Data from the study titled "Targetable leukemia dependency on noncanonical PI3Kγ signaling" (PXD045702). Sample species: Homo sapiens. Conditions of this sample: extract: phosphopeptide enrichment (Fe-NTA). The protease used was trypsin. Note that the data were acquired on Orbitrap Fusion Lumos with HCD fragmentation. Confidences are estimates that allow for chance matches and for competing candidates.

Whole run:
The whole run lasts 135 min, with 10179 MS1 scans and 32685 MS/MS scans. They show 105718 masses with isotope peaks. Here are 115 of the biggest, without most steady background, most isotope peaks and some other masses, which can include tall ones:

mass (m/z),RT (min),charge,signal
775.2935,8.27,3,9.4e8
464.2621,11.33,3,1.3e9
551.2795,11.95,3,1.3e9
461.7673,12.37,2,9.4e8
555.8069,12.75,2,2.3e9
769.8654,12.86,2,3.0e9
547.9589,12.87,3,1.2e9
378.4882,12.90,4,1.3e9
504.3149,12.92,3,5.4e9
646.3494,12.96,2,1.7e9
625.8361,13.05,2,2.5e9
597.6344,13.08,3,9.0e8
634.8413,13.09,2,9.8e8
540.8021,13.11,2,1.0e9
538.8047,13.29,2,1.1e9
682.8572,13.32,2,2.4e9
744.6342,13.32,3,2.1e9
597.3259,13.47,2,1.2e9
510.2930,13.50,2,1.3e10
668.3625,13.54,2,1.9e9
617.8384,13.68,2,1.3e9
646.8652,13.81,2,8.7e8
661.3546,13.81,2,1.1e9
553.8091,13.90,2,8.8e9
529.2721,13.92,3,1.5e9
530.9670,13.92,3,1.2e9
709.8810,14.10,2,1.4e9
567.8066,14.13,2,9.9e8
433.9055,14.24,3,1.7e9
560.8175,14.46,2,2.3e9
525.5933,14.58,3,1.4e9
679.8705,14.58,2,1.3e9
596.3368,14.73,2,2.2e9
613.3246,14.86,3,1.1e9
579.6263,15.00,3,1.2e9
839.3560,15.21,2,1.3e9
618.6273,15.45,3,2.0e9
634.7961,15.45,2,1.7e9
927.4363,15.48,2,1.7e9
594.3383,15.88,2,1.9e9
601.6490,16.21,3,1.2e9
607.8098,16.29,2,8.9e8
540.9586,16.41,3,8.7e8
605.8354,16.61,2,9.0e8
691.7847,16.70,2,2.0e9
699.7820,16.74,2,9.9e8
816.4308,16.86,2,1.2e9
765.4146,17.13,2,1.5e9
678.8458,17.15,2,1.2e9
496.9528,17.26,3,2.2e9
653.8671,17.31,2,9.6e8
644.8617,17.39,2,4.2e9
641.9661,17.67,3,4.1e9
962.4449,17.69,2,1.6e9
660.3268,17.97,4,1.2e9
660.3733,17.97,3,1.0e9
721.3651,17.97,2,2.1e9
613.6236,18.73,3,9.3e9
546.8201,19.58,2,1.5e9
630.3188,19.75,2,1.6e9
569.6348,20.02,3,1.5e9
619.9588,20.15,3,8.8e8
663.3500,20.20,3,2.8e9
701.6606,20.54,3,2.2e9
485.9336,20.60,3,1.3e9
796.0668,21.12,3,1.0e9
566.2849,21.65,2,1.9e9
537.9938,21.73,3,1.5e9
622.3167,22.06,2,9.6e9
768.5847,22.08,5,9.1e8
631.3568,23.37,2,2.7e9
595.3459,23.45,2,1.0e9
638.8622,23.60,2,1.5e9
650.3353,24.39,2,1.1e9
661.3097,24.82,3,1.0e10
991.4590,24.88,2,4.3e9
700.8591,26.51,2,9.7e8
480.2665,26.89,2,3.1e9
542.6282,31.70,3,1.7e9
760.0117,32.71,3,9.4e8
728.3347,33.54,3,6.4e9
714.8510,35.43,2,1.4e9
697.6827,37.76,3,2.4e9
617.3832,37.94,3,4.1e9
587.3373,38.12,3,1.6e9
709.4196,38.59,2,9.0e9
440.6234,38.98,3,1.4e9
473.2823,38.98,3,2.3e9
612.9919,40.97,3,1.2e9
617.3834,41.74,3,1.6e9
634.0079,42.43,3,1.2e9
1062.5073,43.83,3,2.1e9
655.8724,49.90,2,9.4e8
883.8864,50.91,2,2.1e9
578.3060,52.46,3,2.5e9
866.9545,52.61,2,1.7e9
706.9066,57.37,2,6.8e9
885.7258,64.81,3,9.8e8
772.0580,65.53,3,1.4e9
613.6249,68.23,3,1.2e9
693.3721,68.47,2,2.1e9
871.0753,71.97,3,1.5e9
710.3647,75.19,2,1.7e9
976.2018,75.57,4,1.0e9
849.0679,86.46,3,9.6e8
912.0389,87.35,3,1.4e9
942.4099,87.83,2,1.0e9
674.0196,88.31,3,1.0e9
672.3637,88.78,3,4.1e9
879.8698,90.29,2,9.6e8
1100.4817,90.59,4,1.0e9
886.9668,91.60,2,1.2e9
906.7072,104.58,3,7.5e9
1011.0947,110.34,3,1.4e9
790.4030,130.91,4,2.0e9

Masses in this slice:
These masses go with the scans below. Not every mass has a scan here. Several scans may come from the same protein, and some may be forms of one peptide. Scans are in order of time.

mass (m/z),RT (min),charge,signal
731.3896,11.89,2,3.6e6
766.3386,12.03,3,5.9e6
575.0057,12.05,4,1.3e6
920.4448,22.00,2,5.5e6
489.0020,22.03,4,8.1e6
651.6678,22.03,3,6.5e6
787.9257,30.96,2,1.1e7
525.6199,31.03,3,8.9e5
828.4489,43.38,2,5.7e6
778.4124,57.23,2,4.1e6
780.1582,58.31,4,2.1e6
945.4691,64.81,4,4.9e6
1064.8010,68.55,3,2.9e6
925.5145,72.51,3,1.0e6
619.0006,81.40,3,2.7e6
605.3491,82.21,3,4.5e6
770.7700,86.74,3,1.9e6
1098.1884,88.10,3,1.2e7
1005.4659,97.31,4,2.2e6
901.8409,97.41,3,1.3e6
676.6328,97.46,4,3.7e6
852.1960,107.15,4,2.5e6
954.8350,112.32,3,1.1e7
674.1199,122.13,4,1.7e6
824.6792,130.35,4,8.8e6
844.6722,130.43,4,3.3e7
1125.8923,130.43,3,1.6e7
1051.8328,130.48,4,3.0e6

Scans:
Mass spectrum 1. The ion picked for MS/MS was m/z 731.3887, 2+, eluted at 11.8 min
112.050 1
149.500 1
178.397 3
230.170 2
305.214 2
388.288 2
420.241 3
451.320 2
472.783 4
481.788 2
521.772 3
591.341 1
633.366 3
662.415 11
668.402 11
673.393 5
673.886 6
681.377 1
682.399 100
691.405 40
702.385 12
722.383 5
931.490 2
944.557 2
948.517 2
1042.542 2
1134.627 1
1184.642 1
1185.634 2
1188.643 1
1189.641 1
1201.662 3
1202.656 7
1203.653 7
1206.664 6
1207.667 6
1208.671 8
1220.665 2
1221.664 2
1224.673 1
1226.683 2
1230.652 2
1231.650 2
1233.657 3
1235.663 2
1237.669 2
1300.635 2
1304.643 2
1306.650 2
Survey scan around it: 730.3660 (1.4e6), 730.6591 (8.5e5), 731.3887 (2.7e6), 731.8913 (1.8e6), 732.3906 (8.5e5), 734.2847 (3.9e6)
What each peak is:
451.320 y_1 +K[TMTpro]
662.415 y_3 +PN
1042.542 y_6 +GRS[Phospho]
521.772 y_6^2+
420.241 b_1 +[TMTpro]-D
633.366 b_3 +GR
944.557 y_6-H3PO4
472.783 y_6-H3PO4^2+
702.385 b_4-H3PO4
682.399 prec-H3PO4^2+
722.383 prec-H2O^2+
305.214 intact tag
Leading candidate: [TMTpro]-DGRS[Phospho]PNK[TMTpro]
Conf.: 0.95
From: Protein capicua homolog (CIC, Q96RK0)

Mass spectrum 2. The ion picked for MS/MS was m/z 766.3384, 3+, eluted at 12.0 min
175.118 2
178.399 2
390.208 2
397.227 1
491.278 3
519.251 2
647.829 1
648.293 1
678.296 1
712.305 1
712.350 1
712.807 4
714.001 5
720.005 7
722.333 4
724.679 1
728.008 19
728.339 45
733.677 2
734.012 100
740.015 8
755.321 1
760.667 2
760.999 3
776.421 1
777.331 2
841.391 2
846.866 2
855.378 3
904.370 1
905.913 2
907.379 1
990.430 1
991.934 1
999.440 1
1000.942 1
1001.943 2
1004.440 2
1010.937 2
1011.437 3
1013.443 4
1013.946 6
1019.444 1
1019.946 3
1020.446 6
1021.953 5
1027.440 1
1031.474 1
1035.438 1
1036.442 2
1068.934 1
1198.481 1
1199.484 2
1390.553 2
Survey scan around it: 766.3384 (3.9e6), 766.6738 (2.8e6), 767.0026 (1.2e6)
What each peak is:
175.118 y_1 +R
390.208 y_3 +QS
519.251 y_4 +E
648.293 y_5 +E
777.331 y_6 +E
1198.481 y_9 +YEE
491.278 b_2 +[TMTpro]-AD
776.421 b_4 +RE
712.305 y_11-H3PO4^2+
733.677 prec-H3PO4^3+
760.667 prec-NH3^3+
760.999 prec-NH3^3+ isotope
Leading candidate: [TMTpro]-ADRES[Phospho]RYEEEEEQSR
Conf.: 0.90
From: FACT complex subunit SPT16 (SUPT16H, Q9Y5B9)

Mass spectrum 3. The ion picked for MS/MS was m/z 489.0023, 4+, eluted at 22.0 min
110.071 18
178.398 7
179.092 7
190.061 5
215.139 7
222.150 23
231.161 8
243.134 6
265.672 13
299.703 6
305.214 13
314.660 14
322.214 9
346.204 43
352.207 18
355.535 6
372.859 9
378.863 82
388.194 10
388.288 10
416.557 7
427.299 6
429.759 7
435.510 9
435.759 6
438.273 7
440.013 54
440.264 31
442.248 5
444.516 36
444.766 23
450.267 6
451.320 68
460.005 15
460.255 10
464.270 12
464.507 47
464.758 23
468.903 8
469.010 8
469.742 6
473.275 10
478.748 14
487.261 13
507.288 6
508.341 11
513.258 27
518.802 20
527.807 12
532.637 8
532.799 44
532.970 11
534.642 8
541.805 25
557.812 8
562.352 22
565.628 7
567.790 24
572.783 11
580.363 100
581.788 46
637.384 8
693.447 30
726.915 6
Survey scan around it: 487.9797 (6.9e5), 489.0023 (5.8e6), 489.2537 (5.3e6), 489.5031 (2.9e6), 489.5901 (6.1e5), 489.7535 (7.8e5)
What each peak is:
451.320 y_1 +K[TMTpro]
580.363 y_2 +E
693.447 y_3 +L
231.161 b_1^2+ +[TMTpro]-R
314.660 b_2^2+ +S[Phospho]
478.748 b_5^2+ +LTN
562.352 y_2-H2O
450.267 y_5-H3PO4^2+
507.288 y_6-H3PO4^2+
557.812 y_7-H3PO4^2+
265.672 b_2-H3PO4^2+
322.214 b_3-H3PO4^2+
429.759 b_5-H3PO4^2+
469.742 b_5-H2O^2+
513.258 b_6-H3PO4^2+
581.788 b_7-H3PO4^2+
464.507 prec-H3PO4^4+
110.071 immonium H
305.214 intact tag
464.758 prec-H3PO4^4+ isotope
Leading candidate: [TMTpro]-RS[Phospho]LTNS[Phospho]HLEK[TMTpro]
Conf.: 0.99
From: Sodium-coupled neutral amino acid symporter 1 (SLC38A1, Q9H2H9)

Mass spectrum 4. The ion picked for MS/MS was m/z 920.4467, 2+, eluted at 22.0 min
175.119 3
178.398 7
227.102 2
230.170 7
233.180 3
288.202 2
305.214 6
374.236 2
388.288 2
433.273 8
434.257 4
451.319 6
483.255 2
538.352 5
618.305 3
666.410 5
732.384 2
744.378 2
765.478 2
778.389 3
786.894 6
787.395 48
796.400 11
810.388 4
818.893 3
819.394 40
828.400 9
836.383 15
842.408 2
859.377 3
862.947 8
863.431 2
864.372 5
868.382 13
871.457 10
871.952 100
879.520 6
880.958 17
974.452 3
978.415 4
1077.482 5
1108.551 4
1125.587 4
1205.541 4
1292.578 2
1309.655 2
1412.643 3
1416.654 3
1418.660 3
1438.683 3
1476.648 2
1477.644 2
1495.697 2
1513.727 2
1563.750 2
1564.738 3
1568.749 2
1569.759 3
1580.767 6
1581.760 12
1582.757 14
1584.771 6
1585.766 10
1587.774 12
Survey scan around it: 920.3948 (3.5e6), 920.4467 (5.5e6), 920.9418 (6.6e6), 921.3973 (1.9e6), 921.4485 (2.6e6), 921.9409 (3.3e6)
What each peak is:
451.319 y_1 +K[TMTpro]
434.257 b_1 +[TMTpro]-E
1108.551 y_8-H3PO4
871.457 prec-H3PO4^2+
305.214 intact tag
Leading candidate: [TMTpro]-ESLGSEEES[Phospho]GK[TMTpro]
Conf.: 0.60
Could also be: [TMTpro]-ESLGS[Phospho]EEESGK[TMTpro] (0.20); [TMTpro]-ES[Phospho]LGSEEESGK[TMTpro] (0.10)
These differ only in where the modification sits.
From: FACT complex subunit SPT16 (SUPT16H, Q9Y5B9)

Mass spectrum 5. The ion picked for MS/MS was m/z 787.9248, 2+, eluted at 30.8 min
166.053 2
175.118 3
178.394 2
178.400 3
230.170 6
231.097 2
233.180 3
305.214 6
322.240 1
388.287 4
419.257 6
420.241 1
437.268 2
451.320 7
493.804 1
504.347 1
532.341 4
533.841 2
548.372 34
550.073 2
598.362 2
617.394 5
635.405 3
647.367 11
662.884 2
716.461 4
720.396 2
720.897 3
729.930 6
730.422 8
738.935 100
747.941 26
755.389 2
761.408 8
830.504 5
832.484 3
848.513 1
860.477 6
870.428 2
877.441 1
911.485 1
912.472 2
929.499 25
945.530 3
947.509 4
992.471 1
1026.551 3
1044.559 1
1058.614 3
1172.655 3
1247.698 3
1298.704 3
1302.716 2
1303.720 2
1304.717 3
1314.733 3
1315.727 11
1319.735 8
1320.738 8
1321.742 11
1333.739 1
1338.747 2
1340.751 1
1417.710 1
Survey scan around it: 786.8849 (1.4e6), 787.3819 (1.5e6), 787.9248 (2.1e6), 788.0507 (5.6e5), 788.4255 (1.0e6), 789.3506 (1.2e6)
What each peak is:
451.320 y_1 +K[TMTpro]
548.372 y_2 +P
419.257 b_1 +[TMTpro]-N
532.341 b_2 +L
647.367 b_3 +D
761.408 b_4 +N
860.477 b_5 +V
617.394 y_3-H3PO4
716.461 y_4-H3PO4
830.504 y_5-H3PO4
945.530 y_6-H3PO4
1058.614 y_7-H3PO4
929.499 b_6-H3PO4
1026.551 b_7-H3PO4
504.347 a_2
832.484 a_5
738.935 prec-H3PO4^2+
305.214 intact tag
Leading candidate: [TMTpro]-NLDNVS[Phospho]PK[TMTpro]
Conf.: 0.99
From: Double-stranded RNA-specific editase 1 (ADARB1, P78563)

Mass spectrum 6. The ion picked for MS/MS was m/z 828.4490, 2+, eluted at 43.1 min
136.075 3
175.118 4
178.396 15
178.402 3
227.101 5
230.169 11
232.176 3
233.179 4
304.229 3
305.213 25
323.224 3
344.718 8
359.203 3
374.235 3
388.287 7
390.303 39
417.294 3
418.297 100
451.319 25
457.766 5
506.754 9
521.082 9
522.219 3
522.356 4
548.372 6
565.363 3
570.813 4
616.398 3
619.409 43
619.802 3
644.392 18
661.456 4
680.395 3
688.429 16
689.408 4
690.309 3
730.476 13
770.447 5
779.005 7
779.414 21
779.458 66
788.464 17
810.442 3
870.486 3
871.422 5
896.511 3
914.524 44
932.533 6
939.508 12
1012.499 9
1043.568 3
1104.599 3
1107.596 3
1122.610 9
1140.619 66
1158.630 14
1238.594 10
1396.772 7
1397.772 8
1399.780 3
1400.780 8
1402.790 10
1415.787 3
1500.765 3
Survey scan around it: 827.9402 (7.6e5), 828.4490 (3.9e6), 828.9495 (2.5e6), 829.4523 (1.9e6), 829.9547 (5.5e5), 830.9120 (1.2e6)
What each peak is:
451.319 y_1 +K[TMTpro]
522.356 y_2 +A
619.409 y_3 +P
1012.499 y_6 +PES[Phospho]
506.754 y_6^2+
1238.594 y_8 +PE
619.802 y_8^2+
418.297 b_1 +[TMTpro]-I
644.392 b_3 +PE
870.486 b_5 +PE
688.429 y_4-H3PO4
344.718 y_4-H3PO4^2+
914.524 y_6-H3PO4
457.766 y_6-H3PO4^2+
1043.568 y_7-H3PO4
1140.619 y_8-H3PO4
570.813 y_8-H3PO4^2+
939.508 b_6-H3PO4
1107.596 b_8-H3PO4
390.303 a_1
616.398 a_3
779.458 prec-H3PO4^2+
227.101 int PE
305.213 intact tag
Leading candidate: [TMTpro]-IPEPES[Phospho]PAK[TMTpro]
Conf.: 0.99
From: Protein phosphatase 1 regulatory subunit 12C (PPP1R12C, Q9BZL4)

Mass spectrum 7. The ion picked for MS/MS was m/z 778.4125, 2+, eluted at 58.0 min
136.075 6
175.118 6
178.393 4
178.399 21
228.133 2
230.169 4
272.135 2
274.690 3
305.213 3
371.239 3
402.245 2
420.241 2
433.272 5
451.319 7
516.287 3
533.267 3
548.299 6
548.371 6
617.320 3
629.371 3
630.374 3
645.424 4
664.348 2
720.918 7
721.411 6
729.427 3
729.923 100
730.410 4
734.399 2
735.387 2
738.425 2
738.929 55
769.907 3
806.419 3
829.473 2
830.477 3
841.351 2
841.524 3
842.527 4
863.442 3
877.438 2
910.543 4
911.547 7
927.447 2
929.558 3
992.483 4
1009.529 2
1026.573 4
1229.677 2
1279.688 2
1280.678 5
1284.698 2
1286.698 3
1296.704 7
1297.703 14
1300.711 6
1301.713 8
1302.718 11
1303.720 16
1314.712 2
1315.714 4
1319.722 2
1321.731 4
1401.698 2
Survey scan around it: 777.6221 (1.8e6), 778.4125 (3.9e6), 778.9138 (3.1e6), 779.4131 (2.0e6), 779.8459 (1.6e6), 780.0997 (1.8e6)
What each peak is:
175.118 y_1 +R
402.245 y_3 +LN
516.287 y_4 +N
629.371 y_5 +I
841.524 y_7 +LV
433.272 b_1 +[TMTpro]-Q
548.299 b_2 +D
927.447 b_5 +S[Phospho]LV
272.135 y_2-NH3
910.543 y_8-H3PO4
617.320 b_3-H3PO4
730.410 b_4-H3PO4
829.473 b_5-H3PO4
729.427 prec-H3PO4^2+
305.213 intact tag
Leading candidate: [TMTpro]-QDS[Phospho]LVINLNR
Conf.: 0.90
From: FACT complex subunit SPT16 (SUPT16H, Q9Y5B9)

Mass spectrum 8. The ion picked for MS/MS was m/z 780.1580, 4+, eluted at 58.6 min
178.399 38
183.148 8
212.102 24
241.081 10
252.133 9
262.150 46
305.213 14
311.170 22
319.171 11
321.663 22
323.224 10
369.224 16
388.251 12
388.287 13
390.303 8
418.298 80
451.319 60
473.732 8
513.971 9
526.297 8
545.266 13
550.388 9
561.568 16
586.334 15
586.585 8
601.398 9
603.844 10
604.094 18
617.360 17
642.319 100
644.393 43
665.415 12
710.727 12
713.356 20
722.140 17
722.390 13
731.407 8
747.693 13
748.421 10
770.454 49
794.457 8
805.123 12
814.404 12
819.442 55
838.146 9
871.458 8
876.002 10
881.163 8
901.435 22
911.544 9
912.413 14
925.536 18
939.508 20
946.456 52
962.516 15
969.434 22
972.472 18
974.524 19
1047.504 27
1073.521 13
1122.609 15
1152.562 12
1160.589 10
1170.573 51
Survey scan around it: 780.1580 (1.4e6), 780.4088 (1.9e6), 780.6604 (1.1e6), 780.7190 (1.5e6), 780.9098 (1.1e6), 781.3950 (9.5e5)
What each peak is:
262.150 y_2 +SR
545.266 y_5 +PAD
642.319 y_6 +P
321.663 y_6^2+
713.356 y_7 +A
814.404 y_8 +T
901.435 y_9 +S
972.472 y_10 +A
1073.521 y_11 +T
1170.573 y_12 +P
418.298 b_1 +[TMTpro]-I
644.393 b_3 +PE
819.442 b_9^2+
974.524 b_12^2+ +PNV
1152.562 y_12-H2O
939.508 b_6-H3PO4
770.454 b_9-H3PO4^2+
876.002 b_11-H3PO4^2+
925.536 b_12-H3PO4^2+
390.303 a_1
212.102 int PN
311.170 int PNV
601.398 int PAK[TMTpro]
305.213 intact tag
Leading candidate: [TMTpro]-IPEPES[Phospho]PAK[TMTpro]PNVPTASTAPPADSR
Conf.: 0.99
From: Protein phosphatase 1 regulatory subunit 12C (PPP1R12C, Q9BZL4)

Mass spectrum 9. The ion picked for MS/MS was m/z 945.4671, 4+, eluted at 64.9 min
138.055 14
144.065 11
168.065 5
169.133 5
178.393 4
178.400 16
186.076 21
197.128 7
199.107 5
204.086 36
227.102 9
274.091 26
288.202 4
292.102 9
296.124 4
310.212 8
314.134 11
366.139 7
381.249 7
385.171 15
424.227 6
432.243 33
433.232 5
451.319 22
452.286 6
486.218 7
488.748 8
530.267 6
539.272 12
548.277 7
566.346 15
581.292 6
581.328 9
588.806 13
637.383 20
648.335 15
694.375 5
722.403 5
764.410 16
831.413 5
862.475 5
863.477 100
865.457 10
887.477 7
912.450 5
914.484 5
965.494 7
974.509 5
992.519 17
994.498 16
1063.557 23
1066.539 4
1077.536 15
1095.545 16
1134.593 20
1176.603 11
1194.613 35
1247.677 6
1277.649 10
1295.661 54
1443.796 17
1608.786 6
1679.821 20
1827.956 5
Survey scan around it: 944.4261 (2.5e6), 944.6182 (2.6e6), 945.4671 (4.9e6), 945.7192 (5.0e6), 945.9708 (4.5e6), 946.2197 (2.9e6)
What each peak is: no assignments
Leading candidate: no confident match

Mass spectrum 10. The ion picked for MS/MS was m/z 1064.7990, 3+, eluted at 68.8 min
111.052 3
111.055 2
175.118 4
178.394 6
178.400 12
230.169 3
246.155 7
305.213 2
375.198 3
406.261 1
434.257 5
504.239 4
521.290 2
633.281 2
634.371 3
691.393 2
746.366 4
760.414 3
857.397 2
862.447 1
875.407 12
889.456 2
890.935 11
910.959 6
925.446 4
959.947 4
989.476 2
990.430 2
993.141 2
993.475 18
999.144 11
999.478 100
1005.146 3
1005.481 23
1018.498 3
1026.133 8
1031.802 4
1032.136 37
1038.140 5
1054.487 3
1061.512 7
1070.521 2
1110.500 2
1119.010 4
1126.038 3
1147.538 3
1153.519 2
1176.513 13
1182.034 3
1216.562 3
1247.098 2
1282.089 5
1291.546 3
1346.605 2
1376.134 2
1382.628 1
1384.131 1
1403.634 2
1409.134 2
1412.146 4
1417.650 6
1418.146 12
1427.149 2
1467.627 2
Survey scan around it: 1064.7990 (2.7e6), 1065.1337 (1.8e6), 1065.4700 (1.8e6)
What each peak is:
175.118 y_1 +R
246.155 y_2 +A
375.198 y_3 +E
504.239 y_4 +E
633.281 y_5 +E
746.366 y_6 +L
875.407 y_7 +E
990.430 y_8 +D
1176.513 y_9 +W
1291.546 y_10 +D
890.935 y_12^2+ +GK[TMTpro]
434.257 b_1 +[TMTpro]-E
521.290 b_2 +S
634.371 b_3 +L
691.393 b_4 +G
857.397 y_7-H2O
925.446 y_13-H3PO4^2+
1054.487 y_15-H3PO4^2+
1119.010 y_16-H3PO4^2+
760.414 b_5-H3PO4
889.456 b_6-H3PO4
1018.498 b_7-H3PO4
1147.538 b_8-H3PO4
959.947 b_12-H3PO4^2+
1110.500 b_14-H3PO4^2+
406.261 a_1
1032.136 prec-H3PO4^3+
305.213 intact tag
Leading candidate: [TMTpro]-ESLGS[Phospho]EEES[Phospho]GK[TMTpro]DWDELEEEAR
Conf.: 0.99
From: FACT complex subunit SPT16 (SUPT16H, Q9Y5B9)

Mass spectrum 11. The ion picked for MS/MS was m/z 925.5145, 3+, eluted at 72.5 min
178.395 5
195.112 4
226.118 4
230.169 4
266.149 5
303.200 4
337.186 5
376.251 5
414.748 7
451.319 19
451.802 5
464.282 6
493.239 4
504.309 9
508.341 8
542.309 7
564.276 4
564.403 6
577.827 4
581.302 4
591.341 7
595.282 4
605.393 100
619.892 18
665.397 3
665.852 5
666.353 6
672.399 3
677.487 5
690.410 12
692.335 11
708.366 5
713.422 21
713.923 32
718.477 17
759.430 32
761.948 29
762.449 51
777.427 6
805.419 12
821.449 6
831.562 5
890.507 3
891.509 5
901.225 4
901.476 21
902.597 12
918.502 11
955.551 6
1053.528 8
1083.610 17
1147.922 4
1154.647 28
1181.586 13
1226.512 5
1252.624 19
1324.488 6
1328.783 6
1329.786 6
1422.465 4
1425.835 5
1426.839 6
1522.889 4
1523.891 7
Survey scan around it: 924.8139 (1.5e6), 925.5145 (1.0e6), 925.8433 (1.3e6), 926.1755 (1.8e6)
What each peak is:
451.319 y_1 +K[TMTpro]
508.341 y_2 +G
605.393 y_3 +P
303.200 y_3^2+
718.477 y_4 +L
831.562 y_5 +L
1328.783 y_11
1425.835 y_12 +P
713.422 y_12^2+
1522.889 y_13 +P
761.948 y_13^2+
376.251 b_1 +[TMTpro]-A
504.309 b_2 +Q
591.341 b_3 +S
690.410 b_4 +V
1053.528 b_7 +S[Phospho]PV
1181.586 b_8 +Q
1252.624 b_9 +A
672.399 b_4-H2O
759.430 b_5-H3PO4
955.551 b_7-H3PO4
1083.610 b_8-H3PO4
1154.647 b_9-H3PO4
195.112 int PP
266.149 int APP
493.239 int PPPGGS
713.923 y_12^2+ isotope
762.449 y_13^2+ isotope
1329.786 y_11 isotope
1426.839 y_12 isotope
Leading candidate: [TMTpro]-AQSVS[Phospho]PVQAPPPGGSAQLLPGK[TMTpro]
Conf.: 0.90
From: Protein capicua homolog (CIC, Q96RK0)

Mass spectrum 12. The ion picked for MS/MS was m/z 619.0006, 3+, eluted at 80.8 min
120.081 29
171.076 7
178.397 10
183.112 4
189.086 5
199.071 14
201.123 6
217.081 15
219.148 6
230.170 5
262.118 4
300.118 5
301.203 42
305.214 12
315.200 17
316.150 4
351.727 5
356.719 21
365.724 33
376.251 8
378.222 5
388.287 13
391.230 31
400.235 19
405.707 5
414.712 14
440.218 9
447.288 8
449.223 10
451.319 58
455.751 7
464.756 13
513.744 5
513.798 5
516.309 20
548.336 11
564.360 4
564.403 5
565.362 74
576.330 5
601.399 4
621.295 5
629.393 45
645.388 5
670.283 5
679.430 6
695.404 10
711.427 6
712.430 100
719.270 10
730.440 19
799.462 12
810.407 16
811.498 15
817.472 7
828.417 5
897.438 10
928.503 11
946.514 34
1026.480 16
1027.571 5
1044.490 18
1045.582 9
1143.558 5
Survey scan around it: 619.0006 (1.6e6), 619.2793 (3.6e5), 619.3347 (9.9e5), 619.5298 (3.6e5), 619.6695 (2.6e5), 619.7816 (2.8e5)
What each peak is:
451.319 y_1 +K[TMTpro]
565.362 y_2 +N
712.430 y_3 +F
356.719 y_3^2+
811.498 y_4 +V
1027.571 y_6 +SE
376.251 b_1 +[TMTpro]-A
447.288 b_2 +A
828.417 b_5 +S[Phospho]IT
1044.490 b_7 +SE
1143.558 b_8 +V
548.336 y_2-NH3
695.404 y_3-NH3
516.309 b_3-H3PO4
629.393 b_4-H3PO4
730.440 b_5-H3PO4
810.407 b_5-H2O
817.472 b_6-H3PO4
897.438 b_6-H2O
946.514 b_7-H3PO4
1026.480 b_7-H2O
1045.582 b_8-H3PO4
171.076 int TS-H2O
189.086 int TS
199.071 int SE-H2O
217.081 int SE
262.118 int FN
316.150 int SEV
120.081 immonium F
305.214 intact tag
Leading candidate: [TMTpro]-AAS[Phospho]ITSEVFNK[TMTpro]
Conf.: 0.99
From: FACT complex subunit SPT16 (SUPT16H, Q9Y5B9)

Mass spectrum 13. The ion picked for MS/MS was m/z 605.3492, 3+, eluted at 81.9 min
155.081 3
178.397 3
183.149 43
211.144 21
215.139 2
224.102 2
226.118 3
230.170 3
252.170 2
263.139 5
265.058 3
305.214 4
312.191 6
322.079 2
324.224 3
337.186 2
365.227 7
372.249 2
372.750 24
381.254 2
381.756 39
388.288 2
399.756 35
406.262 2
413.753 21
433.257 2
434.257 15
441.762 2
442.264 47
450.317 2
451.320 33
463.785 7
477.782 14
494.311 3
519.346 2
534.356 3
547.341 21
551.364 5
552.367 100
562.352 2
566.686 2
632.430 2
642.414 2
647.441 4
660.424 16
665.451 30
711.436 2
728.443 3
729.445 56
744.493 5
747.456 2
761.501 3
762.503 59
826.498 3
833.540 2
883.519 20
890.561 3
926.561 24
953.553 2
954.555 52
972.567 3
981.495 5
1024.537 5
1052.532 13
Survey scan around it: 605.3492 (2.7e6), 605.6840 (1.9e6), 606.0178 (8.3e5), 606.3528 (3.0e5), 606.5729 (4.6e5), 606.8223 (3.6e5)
What each peak is:
451.320 y_1 +K[TMTpro]
552.367 y_2 +T
665.451 y_3 +L
762.503 y_4 +P
381.756 y_4^2+
833.540 y_5 +A
890.561 y_6 +G
494.311 y_7^2+ +P
434.257 b_1 +[TMTpro]-E
547.341 b_2 +L
660.424 b_3 +L
981.495 b_6 +S[Phospho]PG
1052.532 b_7 +A
534.356 y_2-H2O
647.441 y_3-H2O
324.224 y_3-H2O^2+
744.493 y_4-H2O
372.750 y_4-H2O^2+
642.414 b_3-H2O
729.445 b_4-H3PO4
826.498 b_5-H3PO4
883.519 b_6-H3PO4
954.555 b_7-H3PO4
406.262 a_1
519.346 a_2
632.430 a_3
1024.537 a_7
155.081 int PG
183.149 int PL-CO
211.144 int PL
215.139 int LT
226.118 int PGA
265.058 int S[Phospho]P
312.191 int PLT
322.079 int S[Phospho]PG
305.214 intact tag
Leading candidate: [TMTpro]-ELLS[Phospho]PGAPLTK[TMTpro]
Conf.: 0.99
From: Hyccin 2 (HYCC2, Q8IXS8)

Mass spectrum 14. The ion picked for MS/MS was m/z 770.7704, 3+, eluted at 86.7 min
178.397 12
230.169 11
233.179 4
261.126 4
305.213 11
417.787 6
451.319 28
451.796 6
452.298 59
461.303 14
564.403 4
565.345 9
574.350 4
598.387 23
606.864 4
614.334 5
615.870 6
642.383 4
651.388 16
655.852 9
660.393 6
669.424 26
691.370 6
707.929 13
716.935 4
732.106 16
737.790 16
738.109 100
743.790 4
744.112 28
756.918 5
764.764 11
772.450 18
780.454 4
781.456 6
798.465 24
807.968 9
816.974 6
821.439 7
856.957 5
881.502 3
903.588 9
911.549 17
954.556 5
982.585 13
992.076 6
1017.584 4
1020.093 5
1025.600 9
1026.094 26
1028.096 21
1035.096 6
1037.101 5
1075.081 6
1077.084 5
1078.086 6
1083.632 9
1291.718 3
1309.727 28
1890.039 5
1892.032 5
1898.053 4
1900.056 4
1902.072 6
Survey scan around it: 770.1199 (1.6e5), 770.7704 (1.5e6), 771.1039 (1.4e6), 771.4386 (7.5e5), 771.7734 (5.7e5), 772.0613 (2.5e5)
What each peak is:
451.319 y_1 +K[TMTpro]
598.387 y_2 +F
669.424 y_3 +A
798.465 y_4 +E
911.549 y_5 +L
982.585 y_6 +A
1083.632 y_7 +T
1309.727 y_9 +PE
417.787 b_2^2+ +[TMTpro]-PK[TMTpro]
614.334 b_5^2+ +S[Phospho]PE
756.918 b_8^2+ +TAL
821.439 b_9^2+ +E
856.957 b_10^2+ +A
780.454 y_4-H2O
1291.718 y_9-H2O
903.588 b_3-H3PO4
452.298 b_3-H3PO4^2+
565.345 b_5-H3PO4^2+
615.870 b_6-H3PO4^2+
655.852 b_6-H2O^2+
651.388 b_7-H3PO4^2+
691.370 b_7-H2O^2+
707.929 b_8-H3PO4^2+
772.450 b_9-H3PO4^2+
807.968 b_10-H3PO4^2+
881.502 b_11-H3PO4^2+
738.109 prec-H3PO4^3+
764.764 prec-H2O^3+
305.213 intact tag
Leading candidate: [TMTpro]-PK[TMTpro]S[Phospho]PETALEAFK[TMTpro]
Conf.: 0.99
From: Isoform 3 of Formin-1 (FMN1, Q68DA7-3)

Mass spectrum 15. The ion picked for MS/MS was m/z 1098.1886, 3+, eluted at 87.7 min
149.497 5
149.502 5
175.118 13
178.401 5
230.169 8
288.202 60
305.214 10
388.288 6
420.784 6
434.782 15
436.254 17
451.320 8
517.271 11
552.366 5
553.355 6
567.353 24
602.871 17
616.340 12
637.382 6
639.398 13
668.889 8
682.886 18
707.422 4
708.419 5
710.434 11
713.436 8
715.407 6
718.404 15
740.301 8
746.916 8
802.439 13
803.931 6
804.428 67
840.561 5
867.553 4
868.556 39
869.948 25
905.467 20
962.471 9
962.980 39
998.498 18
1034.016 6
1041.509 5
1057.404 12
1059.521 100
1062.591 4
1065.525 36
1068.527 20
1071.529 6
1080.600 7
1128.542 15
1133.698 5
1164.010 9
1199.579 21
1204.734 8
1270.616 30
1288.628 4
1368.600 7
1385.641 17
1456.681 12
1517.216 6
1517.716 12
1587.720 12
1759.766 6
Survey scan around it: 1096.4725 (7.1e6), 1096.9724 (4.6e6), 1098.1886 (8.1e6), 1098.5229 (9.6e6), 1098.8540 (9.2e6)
What each peak is:
175.118 y_1 +R
288.202 y_2 +L
517.271 y_4 +ND
616.340 y_5 +V
715.407 y_6 +V
802.439 y_7 +S
962.471 y_8 +C[Carbamidomethyl]
1059.521 y_9 +P
1368.600 y_12 +AAS[Phospho]
436.254 b_1 +[TMTpro]-M
868.556 b_2 +K[TMTpro]
434.782 b_2^2+
1133.698 b_5 +PPA
567.353 b_5^2+
1204.734 b_6 +A
602.871 b_6^2+
682.886 b_7^2+ +C[Carbamidomethyl]
718.404 b_8^2+ +A
746.916 b_9^2+ +G
804.428 b_10^2+ +D
869.948 b_11^2+ +M
905.467 b_12^2+ +A
962.980 b_13^2+ +D
998.498 b_14^2+ +A
1034.016 b_15^2+ +A
1041.509 y_9-H2O
1128.542 y_10-H3PO4
1199.579 y_11-H3PO4
1270.616 y_12-H3PO4
1385.641 y_13-H3PO4
1456.681 y_14-H3PO4
1587.720 y_15-H3PO4
1759.766 y_17-H3PO4
1164.010 y_23-H3PO4^2+
1068.527 b_16-H3PO4^2+
840.561 a_2
1065.525 prec-H3PO4^3+
305.214 intact tag
Leading candidate: [TMTpro]-MK[TMTpro]PPAAC[Carbamidomethyl]AGDMADAAS[Phospho]PC[Carbamidomethyl]SVVNDLR
Conf.: 0.99
From: Thimet oligopeptidase (THOP1, P52888)

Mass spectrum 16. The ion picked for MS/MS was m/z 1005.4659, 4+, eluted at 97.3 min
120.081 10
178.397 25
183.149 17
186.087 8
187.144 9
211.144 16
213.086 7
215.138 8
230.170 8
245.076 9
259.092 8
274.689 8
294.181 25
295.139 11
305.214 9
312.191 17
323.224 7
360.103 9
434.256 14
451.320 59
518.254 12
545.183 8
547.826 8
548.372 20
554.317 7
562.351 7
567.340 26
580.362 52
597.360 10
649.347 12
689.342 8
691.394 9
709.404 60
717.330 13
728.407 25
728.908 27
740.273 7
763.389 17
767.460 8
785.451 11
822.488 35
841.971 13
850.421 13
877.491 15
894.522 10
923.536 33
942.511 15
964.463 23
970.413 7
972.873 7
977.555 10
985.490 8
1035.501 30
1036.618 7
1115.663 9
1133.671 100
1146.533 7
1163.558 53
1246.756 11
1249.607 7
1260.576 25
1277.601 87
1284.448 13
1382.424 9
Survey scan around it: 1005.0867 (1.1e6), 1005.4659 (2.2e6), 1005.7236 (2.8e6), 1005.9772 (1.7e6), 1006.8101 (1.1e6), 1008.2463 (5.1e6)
What each peak is:
451.320 y_1 +K[TMTpro]
580.362 y_2 +E
709.404 y_3 +E
822.488 y_4 +L
923.536 y_5 +T
1036.618 y_6 +L
1133.671 y_7 +P
567.340 y_7^2+
1246.756 y_8 +L
434.256 b_1 +[TMTpro]-E
649.347 b_3 +TN
763.389 b_4 +N
850.421 b_5 +S
964.463 b_6 +N
1035.501 b_7 +A
1163.558 b_8 +Q
1277.601 b_9 +N
562.351 y_2-H2O
691.394 y_3-H2O
1115.663 y_7-H2O
1146.533 b_8-NH3
1260.576 b_9-NH3
1249.607 a_9
183.149 int LP-CO
186.087 int NA
187.144 int LT-CO
211.144 int LP
215.138 int LT
245.076 int Q[Deamidated]D
259.092 int EE
294.181 int PLT-H2O
312.191 int PLT
360.103 int DED
554.317 int PLTLE
305.214 intact tag
Leading candidate: [TMTpro]-ETNNSNAQNPS[Phospho]EEEGEGQ[Deamidated]DEDILPLTLEEK[TMTpro]
Conf.: 0.55
Could also be: [TMTpro]-ETNNSNAQNPS[Phospho]EEEGEGQDEDILPLTLEEK[TMTpro] picked at isotope +1 (0.30)
Deamidation and a 13C precursor both add about 1 Da.
From: 52 kDa repressor of the inhibitor of the protein kinase (THAP12, O43422)

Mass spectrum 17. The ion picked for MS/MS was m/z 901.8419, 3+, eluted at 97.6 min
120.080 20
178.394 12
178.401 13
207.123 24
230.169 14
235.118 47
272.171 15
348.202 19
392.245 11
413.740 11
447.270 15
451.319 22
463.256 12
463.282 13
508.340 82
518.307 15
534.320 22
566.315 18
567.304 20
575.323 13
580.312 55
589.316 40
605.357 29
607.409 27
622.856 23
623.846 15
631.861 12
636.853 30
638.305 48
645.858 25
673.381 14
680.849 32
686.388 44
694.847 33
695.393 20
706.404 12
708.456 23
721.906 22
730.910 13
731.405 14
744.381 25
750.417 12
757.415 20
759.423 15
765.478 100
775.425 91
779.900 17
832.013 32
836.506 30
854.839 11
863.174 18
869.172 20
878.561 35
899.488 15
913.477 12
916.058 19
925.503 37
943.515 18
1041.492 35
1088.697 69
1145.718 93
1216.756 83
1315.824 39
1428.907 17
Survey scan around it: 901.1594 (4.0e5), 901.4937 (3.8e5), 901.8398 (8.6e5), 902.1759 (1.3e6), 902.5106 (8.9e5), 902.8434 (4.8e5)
What each peak is:
451.319 y_1 +K[TMTpro]
508.340 y_2 +G
607.409 y_3 +V
708.456 y_4 +T
765.478 y_5 +G
878.561 y_6 +L
1088.697 y_8 +PL
1145.718 y_9 +G
1216.756 y_10 +A
1315.824 y_11 +V
1428.907 y_12 +L
832.013 y_14^2+ +PH
916.058 y_16^2+ +PA
392.245 b_1 +[TMTpro]-S
463.282 b_2 +A
534.320 b_3 +A
605.357 b_4 +A
706.404 b_5 +T
1041.492 b_8 +S[Phospho]PA
638.305 b_10^2+ +PH
694.847 b_11^2+ +L
744.381 b_12^2+ +V
779.900 b_13^2+ +A
913.477 b_16^2+ +GPL
775.425 b_6-H3PO4
943.515 b_8-H3PO4
589.316 b_10-H3PO4^2+
645.858 b_11-H3PO4^2+
695.393 b_12-H3PO4^2+
730.910 b_13-H3PO4^2+
759.423 b_14-H3PO4^2+
207.123 int PH-CO
235.118 int PH
348.202 int PHL
447.270 int PHLV
518.307 int PHLVA
731.405 b_13-H3PO4^2+ isotope
Leading candidate: [TMTpro]-SAAATS[Phospho]PAPHLVAGPLLGTVGK[TMTpro]
Conf.: 0.98
From: Protein capicua homolog (CIC, Q96RK0)

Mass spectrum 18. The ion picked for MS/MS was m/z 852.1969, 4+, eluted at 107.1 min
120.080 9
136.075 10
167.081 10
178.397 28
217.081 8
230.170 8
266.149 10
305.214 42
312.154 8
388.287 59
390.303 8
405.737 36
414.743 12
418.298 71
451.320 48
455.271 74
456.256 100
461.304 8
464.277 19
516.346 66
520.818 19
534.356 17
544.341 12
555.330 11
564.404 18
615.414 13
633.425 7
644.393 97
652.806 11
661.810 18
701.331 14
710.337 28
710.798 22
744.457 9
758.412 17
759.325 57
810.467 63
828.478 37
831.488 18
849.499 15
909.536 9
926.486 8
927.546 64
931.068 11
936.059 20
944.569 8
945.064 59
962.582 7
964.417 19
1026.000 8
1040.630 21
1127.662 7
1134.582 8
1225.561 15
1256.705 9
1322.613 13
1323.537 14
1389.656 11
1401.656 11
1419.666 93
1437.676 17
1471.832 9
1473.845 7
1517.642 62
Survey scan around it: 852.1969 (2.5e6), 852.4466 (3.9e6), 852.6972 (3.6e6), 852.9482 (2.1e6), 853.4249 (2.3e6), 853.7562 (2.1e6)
What each peak is:
456.256 y_4
1323.537 y_11
710.798 y_12^2+ +P
1517.642 y_13 +P
759.325 y_13^2+
1026.000 y_15^2+ +TK[TMTpro]
418.298 b_1 +[TMTpro]-L
644.393 b_3 +PE
828.478 b_5 +PS
927.546 b_6 +V
1040.630 b_7 +L
1127.662 b_8 +S
1256.705 b_9 +E
945.064 b_12^2+ +VTK[TMTpro]
1225.561 y_11-H3PO4
1322.613 y_12-H3PO4
661.810 y_12-H3PO4^2+
1419.666 y_13-H3PO4
710.337 y_13-H3PO4^2+
926.486 y_14-H3PO4^2+
1134.582 y_18-H3PO4^2+
810.467 b_5-H2O
909.536 b_6-H2O
936.059 b_12-H2O^2+
390.303 a_1
217.081 int SE
516.346 int TK[TMTpro]-H2O
534.356 int TK[TMTpro]
615.414 int VTK[TMTpro]-H2O
633.425 int VTK[TMTpro]
305.214 intact tag
Leading candidate: [TMTpro]-LPEPSVLSEVTK[TMTpro]PPPC[Carbamidomethyl]LENSS[Phospho]PPSR
Conf.: 0.75
Could also be: [TMTpro]-LPEPSVLSEVTK[TMTpro]PPPC[Carbamidomethyl]LENS[Phospho]SPPSR (0.25)
These differ only in where the modification sits.
From: Protein phosphatase 1 regulatory subunit 12C (PPP1R12C, Q9BZL4)

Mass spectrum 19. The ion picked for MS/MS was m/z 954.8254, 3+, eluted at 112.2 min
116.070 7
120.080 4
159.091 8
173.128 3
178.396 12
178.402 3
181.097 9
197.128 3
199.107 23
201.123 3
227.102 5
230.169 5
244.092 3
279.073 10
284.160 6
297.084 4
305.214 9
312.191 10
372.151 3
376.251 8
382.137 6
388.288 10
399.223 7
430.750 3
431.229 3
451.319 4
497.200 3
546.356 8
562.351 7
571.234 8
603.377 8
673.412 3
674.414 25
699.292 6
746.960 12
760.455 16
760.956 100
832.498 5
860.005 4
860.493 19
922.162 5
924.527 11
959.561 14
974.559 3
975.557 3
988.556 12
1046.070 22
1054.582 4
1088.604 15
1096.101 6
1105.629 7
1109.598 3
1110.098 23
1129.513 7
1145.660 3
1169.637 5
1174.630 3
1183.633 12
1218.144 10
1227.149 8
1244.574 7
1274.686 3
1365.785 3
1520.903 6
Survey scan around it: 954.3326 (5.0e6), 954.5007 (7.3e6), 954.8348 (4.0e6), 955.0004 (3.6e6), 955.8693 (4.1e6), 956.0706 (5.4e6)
What each peak is:
116.070 y_1 +P
297.084 y_2 +T[Phospho]
497.200 y_4 +SL
376.251 b_1 +[TMTpro]-A
546.356 b_3 +GL
603.377 b_4 +G
674.414 b_5 +A
860.493 b_6 +W
959.561 b_7 +V
1088.604 b_8 +E
1520.903 b_9 +K[TMTpro]
760.956 b_9^2+
860.005 b_11^2+ +PT
924.527 b_12^2+ +E
988.556 b_13^2+ +Q
1046.070 b_14^2+ +D
1110.098 b_15^2+ +Q
1183.633 b_16^2+ +F
1227.149 b_17^2+ +S
199.107 y_2-H3PO4
279.073 y_2-H2O
312.191 y_3-H3PO4
399.223 y_4-H3PO4
1244.574 y_11-H3PO4
1174.630 b_16-H2O^2+
1218.144 b_17-H2O^2+
1274.686 b_18-H2O^2+
832.498 a_6
922.162 prec-H3PO4^3+
173.128 int SL-CO
201.123 int SL
244.092 int QD
372.151 int QDQ
382.137 int SLT[Phospho]
562.351 int EK[TMTpro]
571.234 int PTEQD
699.292 int PTEQDQ
760.455 int EK[TMTpro]PT
120.080 immonium F
159.091 immonium W
305.214 intact tag
Leading candidate: [TMTpro]-AGLGAWVEK[TMTpro]PTEQDQFSLT[Phospho]P
Conf.: 0.98
From: Double-stranded RNA-specific editase 1 (ADARB1, P78563)

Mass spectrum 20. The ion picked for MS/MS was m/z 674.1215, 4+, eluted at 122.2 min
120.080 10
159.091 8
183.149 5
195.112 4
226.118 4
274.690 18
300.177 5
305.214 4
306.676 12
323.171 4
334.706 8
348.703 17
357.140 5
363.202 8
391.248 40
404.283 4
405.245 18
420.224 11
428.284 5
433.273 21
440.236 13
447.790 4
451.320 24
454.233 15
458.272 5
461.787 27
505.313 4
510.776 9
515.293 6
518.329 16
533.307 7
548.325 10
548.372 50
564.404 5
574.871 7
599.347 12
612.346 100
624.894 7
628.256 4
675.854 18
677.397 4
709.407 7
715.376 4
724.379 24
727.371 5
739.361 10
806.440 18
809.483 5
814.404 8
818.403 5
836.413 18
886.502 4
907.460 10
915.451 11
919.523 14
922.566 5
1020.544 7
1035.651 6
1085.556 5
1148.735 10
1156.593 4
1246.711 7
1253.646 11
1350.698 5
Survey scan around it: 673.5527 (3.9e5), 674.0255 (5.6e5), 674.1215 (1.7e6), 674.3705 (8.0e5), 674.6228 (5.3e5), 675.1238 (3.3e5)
What each peak is:
458.272 y_4
515.293 y_5 +G
612.346 y_6 +P
306.676 y_6^2+
727.371 y_7 +D
814.404 y_8 +S
915.451 y_9 +T
1085.556 y_11 +GL
1156.593 y_12 +A
1253.646 y_13 +P
1350.698 y_14 +P
675.854 y_14^2+
724.379 y_15^2+ +P
433.273 b_1 +[TMTpro]-Q
907.460 b_5
1020.544 b_6 +L
1246.711 b_8 +LL
715.376 y_15-H2O^2+
599.347 b_3-H3PO4
809.483 b_5-H3PO4
922.566 b_6-H3PO4
1035.651 b_7-H3PO4
1148.735 b_8-H3PO4
226.118 int PAG
323.171 int PPAG
357.140 int SDPG
363.202 int PPPA
420.224 int PPPAG
533.307 int PPPAGL
305.214 intact tag
Leading candidate: [TMTpro]-QPS[Phospho]PLLLLPPPAGLTSDPGPSVR
Conf.: 0.99
From: Protein capicua homolog (CIC, Q96RK0)

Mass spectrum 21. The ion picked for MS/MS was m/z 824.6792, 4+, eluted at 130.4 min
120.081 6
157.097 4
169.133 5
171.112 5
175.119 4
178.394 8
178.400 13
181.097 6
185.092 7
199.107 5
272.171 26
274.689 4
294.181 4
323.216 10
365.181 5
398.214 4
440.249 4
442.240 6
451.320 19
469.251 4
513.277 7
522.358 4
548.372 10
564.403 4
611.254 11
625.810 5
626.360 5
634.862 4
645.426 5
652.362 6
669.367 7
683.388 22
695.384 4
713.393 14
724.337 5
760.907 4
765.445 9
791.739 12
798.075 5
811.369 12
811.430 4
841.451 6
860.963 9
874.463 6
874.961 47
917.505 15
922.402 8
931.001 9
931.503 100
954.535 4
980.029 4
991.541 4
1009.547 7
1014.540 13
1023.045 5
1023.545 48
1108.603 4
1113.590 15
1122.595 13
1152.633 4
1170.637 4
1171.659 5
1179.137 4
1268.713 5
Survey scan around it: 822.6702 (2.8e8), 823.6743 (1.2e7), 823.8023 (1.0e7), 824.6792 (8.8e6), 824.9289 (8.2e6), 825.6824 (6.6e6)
What each peak is:
175.119 y_1 +R
272.171 y_2 +P
611.254 y_5 +ATS[Phospho]
724.337 y_6 +L
811.369 y_7 +S
625.810 y_11^2+
652.362 b_3 +[TMTpro]-FAE
765.445 b_4 +L
991.541 b_6 +PE
760.907 b_10^2+
874.961 b_12^2+ +EV
931.503 b_13^2+ +L
980.029 b_14^2+ +P
1023.545 b_15^2+ +S
1122.595 b_17^2+ +PT
1179.137 b_18^2+ +L
442.240 y_4-H3PO4
513.277 y_5-H3PO4
626.360 y_6-H3PO4
713.393 y_7-H3PO4
841.451 y_8-H3PO4
922.402 y_8-NH3
954.535 y_9-H3PO4
1152.633 y_11-H3PO4
1014.540 b_15-H2O^2+
1113.590 b_17-H2O^2+
157.097 int PS-CO
171.112 int PT-CO
181.097 int PT-H2O
185.092 int PS
199.107 int PT
440.249 int PTLQ
120.081 immonium F
Leading candidate: [TMTpro]-FAELPEFRPEEVLPSPTLQSLATS[Phospho]PR
Conf.: 0.90
Could also be: [TMTpro]-FAELPEFRPEEVLPSPTLQSLAT[Phospho]SPR (0.05)
These differ only in where the modification sits.
From: Protein capicua homolog (CIC, Q96RK0)

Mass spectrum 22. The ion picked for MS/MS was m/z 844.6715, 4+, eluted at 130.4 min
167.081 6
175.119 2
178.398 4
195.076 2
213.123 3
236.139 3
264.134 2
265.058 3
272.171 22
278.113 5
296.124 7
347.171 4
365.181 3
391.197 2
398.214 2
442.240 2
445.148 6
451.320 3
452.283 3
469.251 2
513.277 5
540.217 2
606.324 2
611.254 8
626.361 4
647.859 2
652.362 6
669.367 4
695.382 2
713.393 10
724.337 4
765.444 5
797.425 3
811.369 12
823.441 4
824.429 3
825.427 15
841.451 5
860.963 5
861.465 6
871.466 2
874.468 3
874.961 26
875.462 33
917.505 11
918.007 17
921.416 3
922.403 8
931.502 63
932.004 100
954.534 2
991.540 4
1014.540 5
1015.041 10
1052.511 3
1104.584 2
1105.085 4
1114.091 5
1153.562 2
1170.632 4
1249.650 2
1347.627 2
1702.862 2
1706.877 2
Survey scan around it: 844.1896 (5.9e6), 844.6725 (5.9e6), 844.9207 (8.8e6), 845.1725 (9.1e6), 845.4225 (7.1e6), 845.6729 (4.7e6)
Against scan 21, this peptide measures about 79.97 Da heavier. Shared peaks include that scan's b_6, b_12^2+, b_13^2+, y_1, y_2, y_5, y_6 and y_7.
What each peak is:
175.119 y_1 +R
272.171 y_2 +P
540.217 y_4 +TS[Phospho]
611.254 y_5 +A
724.337 y_6 +L
811.369 y_7 +S
1052.511 y_9 +LQ
1153.562 y_10 +T
452.283 b_1 +[TMTpro]-F
652.362 b_3 +AE
765.444 b_4 +L
991.540 b_6 +PE
647.859 b_8^2+ +FR
825.427 b_11^2+ +PEE
874.961 b_12^2+ +V
931.502 b_13^2+ +L
442.240 y_4-H3PO4
513.277 y_5-H3PO4
626.361 y_6-H3PO4
713.393 y_7-H3PO4
841.451 y_8-H3PO4
921.416 y_8-H2O
922.403 y_8-NH3
954.534 y_9-H3PO4
1014.540 b_15-H3PO4^2+
265.058 int PS[Phospho]
875.462 b_12^2+ isotope
932.004 b_13^2+ isotope
1015.041 b_15-H3PO4^2+ isotope
Leading candidate: [TMTpro]-FAELPEFRPEEVLPS[Phospho]PTLQSLATS[Phospho]PR
Conf.: 0.90
Could also be: [TMTpro]-FAELPEFRPEEVLPS[Phospho]PTLQSLAT[Phospho]SPR (0.05)
These differ only in where the modification sits.
From: Protein capicua homolog (CIC, Q96RK0)

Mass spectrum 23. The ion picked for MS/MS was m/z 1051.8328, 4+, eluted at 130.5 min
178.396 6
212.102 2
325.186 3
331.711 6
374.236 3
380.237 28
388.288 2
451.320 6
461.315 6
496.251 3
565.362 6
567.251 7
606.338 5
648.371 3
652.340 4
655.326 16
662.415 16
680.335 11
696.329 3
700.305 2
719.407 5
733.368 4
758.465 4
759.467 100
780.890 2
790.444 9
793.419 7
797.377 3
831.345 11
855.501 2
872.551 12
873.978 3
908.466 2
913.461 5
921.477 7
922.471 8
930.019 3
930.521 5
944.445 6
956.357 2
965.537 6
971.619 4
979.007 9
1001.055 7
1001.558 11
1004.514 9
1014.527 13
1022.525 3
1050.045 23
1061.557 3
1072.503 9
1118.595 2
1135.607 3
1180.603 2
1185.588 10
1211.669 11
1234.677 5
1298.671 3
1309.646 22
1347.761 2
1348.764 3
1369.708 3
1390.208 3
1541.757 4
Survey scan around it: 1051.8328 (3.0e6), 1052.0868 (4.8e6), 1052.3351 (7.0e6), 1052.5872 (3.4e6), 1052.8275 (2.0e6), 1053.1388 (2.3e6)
What each peak is:
451.320 y_1 +K[TMTpro]
565.362 y_2 +N
662.415 y_3 +P
331.711 y_3^2+
759.467 y_4 +P
380.237 y_4^2+
872.551 y_5 +L
971.619 y_6 +V
461.315 b_1 +[TMTpro]-R
1180.603 b_8
1309.646 b_9 +E
655.326 b_9^2+
780.890 b_12^2+ +PPG
922.471 b_15^2+ +PSV
979.007 b_16^2+ +I
1014.527 b_17^2+ +A
1050.045 b_18^2+ +A
855.501 b_5-H3PO4
1211.669 b_9-H3PO4
606.338 b_9-H3PO4^2+
913.461 b_15-H2O^2+
930.019 b_16-H3PO4^2+
965.537 b_17-H3PO4^2+
1001.055 b_18-H3PO4^2+
212.102 int PN
930.521 b_16-H3PO4^2+ isotope
1001.558 b_18-H3PO4^2+ isotope
Leading candidate: [TMTpro]-RPES[Phospho]VGGLEPPGPSVIAAPPSGGGNILQTLVLPPNK[TMTpro]
Conf.: 0.90
From: Protein capicua homolog (CIC, Q96RK0)

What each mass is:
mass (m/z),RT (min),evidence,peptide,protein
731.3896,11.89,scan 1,[TMTpro]-DGRS[Phospho]PNK[TMTpro],CIC
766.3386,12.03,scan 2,[TMTpro]-ADRES[Phospho]RYEEEEEQSR,SUPT16H
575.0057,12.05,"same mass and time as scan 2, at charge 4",[TMTpro]-ADRES[Phospho]RYEEEEEQSR,SUPT16H
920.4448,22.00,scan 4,[TMTpro]-ESLGSEEES[Phospho]GK[TMTpro] (site uncertain),SUPT16H
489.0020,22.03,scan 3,[TMTpro]-RS[Phospho]LTNS[Phospho]HLEK[TMTpro],SLC38A1
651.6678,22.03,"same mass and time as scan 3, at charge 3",[TMTpro]-RS[Phospho]LTNS[Phospho]HLEK[TMTpro],SLC38A1
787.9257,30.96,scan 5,[TMTpro]-NLDNVS[Phospho]PK[TMTpro],ADARB1
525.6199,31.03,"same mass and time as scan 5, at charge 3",[TMTpro]-NLDNVS[Phospho]PK[TMTpro],ADARB1
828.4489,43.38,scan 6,[TMTpro]-IPEPES[Phospho]PAK[TMTpro],PPP1R12C
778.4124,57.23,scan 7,[TMTpro]-QDS[Phospho]LVINLNR,SUPT16H
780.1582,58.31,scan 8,[TMTpro]-IPEPES[Phospho]PAK[TMTpro]PNVPTASTAPPADSR,PPP1R12C
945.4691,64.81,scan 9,unknown,-
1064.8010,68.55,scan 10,[TMTpro]-ESLGS[Phospho]EEES[Phospho]GK[TMTpro]DWDELEEEAR,SUPT16H
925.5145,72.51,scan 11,[TMTpro]-AQSVS[Phospho]PVQAPPPGGSAQLLPGK[TMTpro],CIC
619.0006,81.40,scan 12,[TMTpro]-AAS[Phospho]ITSEVFNK[TMTpro],SUPT16H
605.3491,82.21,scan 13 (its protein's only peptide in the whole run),[TMTpro]-ELLS[Phospho]PGAPLTK[TMTpro],HYCC2 (rests on one peptide)
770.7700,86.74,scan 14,[TMTpro]-PK[TMTpro]S[Phospho]PETALEAFK[TMTpro],FMN1
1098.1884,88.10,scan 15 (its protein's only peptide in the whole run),[TMTpro]-MK[TMTpro]PPAAC[Carbamidomethyl]AGDMADAAS[Phospho]PC[Carbamidomethyl]SVVNDLR,THOP1 (rests on one peptide)
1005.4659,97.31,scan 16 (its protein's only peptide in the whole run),[TMTpro]-ETNNSNAQNPS[Phospho]EEEGEGQ[Deamidated]DEDILPLTLEEK[TMTpro] (uncertain),THAP12 (rests on one peptide)
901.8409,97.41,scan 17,[TMTpro]-SAAATS[Phospho]PAPHLVAGPLLGTVGK[TMTpro],CIC
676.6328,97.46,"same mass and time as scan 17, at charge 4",[TMTpro]-SAAATS[Phospho]PAPHLVAGPLLGTVGK[TMTpro],CIC
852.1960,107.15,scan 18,[TMTpro]-LPEPSVLSEVTK[TMTpro]PPPC[Carbamidomethyl]LENSS[Phospho]PPSR (site uncertain),PPP1R12C
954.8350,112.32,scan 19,[TMTpro]-AGLGAWVEK[TMTpro]PTEQDQFSLT[Phospho]P,ADARB1
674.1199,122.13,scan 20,[TMTpro]-QPS[Phospho]PLLLLPPPAGLTSDPGPSVR,CIC
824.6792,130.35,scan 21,[TMTpro]-FAELPEFRPEEVLPSPTLQSLATS[Phospho]PR (site uncertain),CIC
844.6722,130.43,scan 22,[TMTpro]-FAELPEFRPEEVLPS[Phospho]PTLQSLATS[Phospho]PR (site uncertain),CIC
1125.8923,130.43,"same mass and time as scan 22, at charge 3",[TMTpro]-FAELPEFRPEEVLPS[Phospho]PTLQSLATS[Phospho]PR (site uncertain),CIC
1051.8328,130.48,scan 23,[TMTpro]-RPES[Phospho]VGGLEPPGPSVIAAPPSGGGNILQTLVLPPNK[TMTpro],CIC

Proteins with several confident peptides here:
- Scans 1, 11, 17, 20, 21, 22 and 23: 6 peptides of Protein capicua homolog (CIC, Q96RK0). These scans cover residues 778-800, 1097-1103, 1511-1546, 1643-1664, 1809-1830 and 2268-2293 of its 2517 residues.
- Scans 2, 4, 7, 10 and 12: 5 peptides of FACT complex subunit SPT16 (SUPT16H, Q9Y5B9). These scans cover residues 186-196, 648-657, 978-998 and 1000-1014 of its 1047 residues.
- Scans 5 and 19: 2 peptides of Double-stranded RNA-specific editase 1 (ADARB1, P78563). These scans cover residues 21-28 and 722-741 of its 741 residues.
- Scans 6, 8 and 18: 3 peptides of Protein phosphatase 1 regulatory subunit 12C (PPP1R12C, Q9BZL4). These scans cover residues 479-527 of its 782 residues.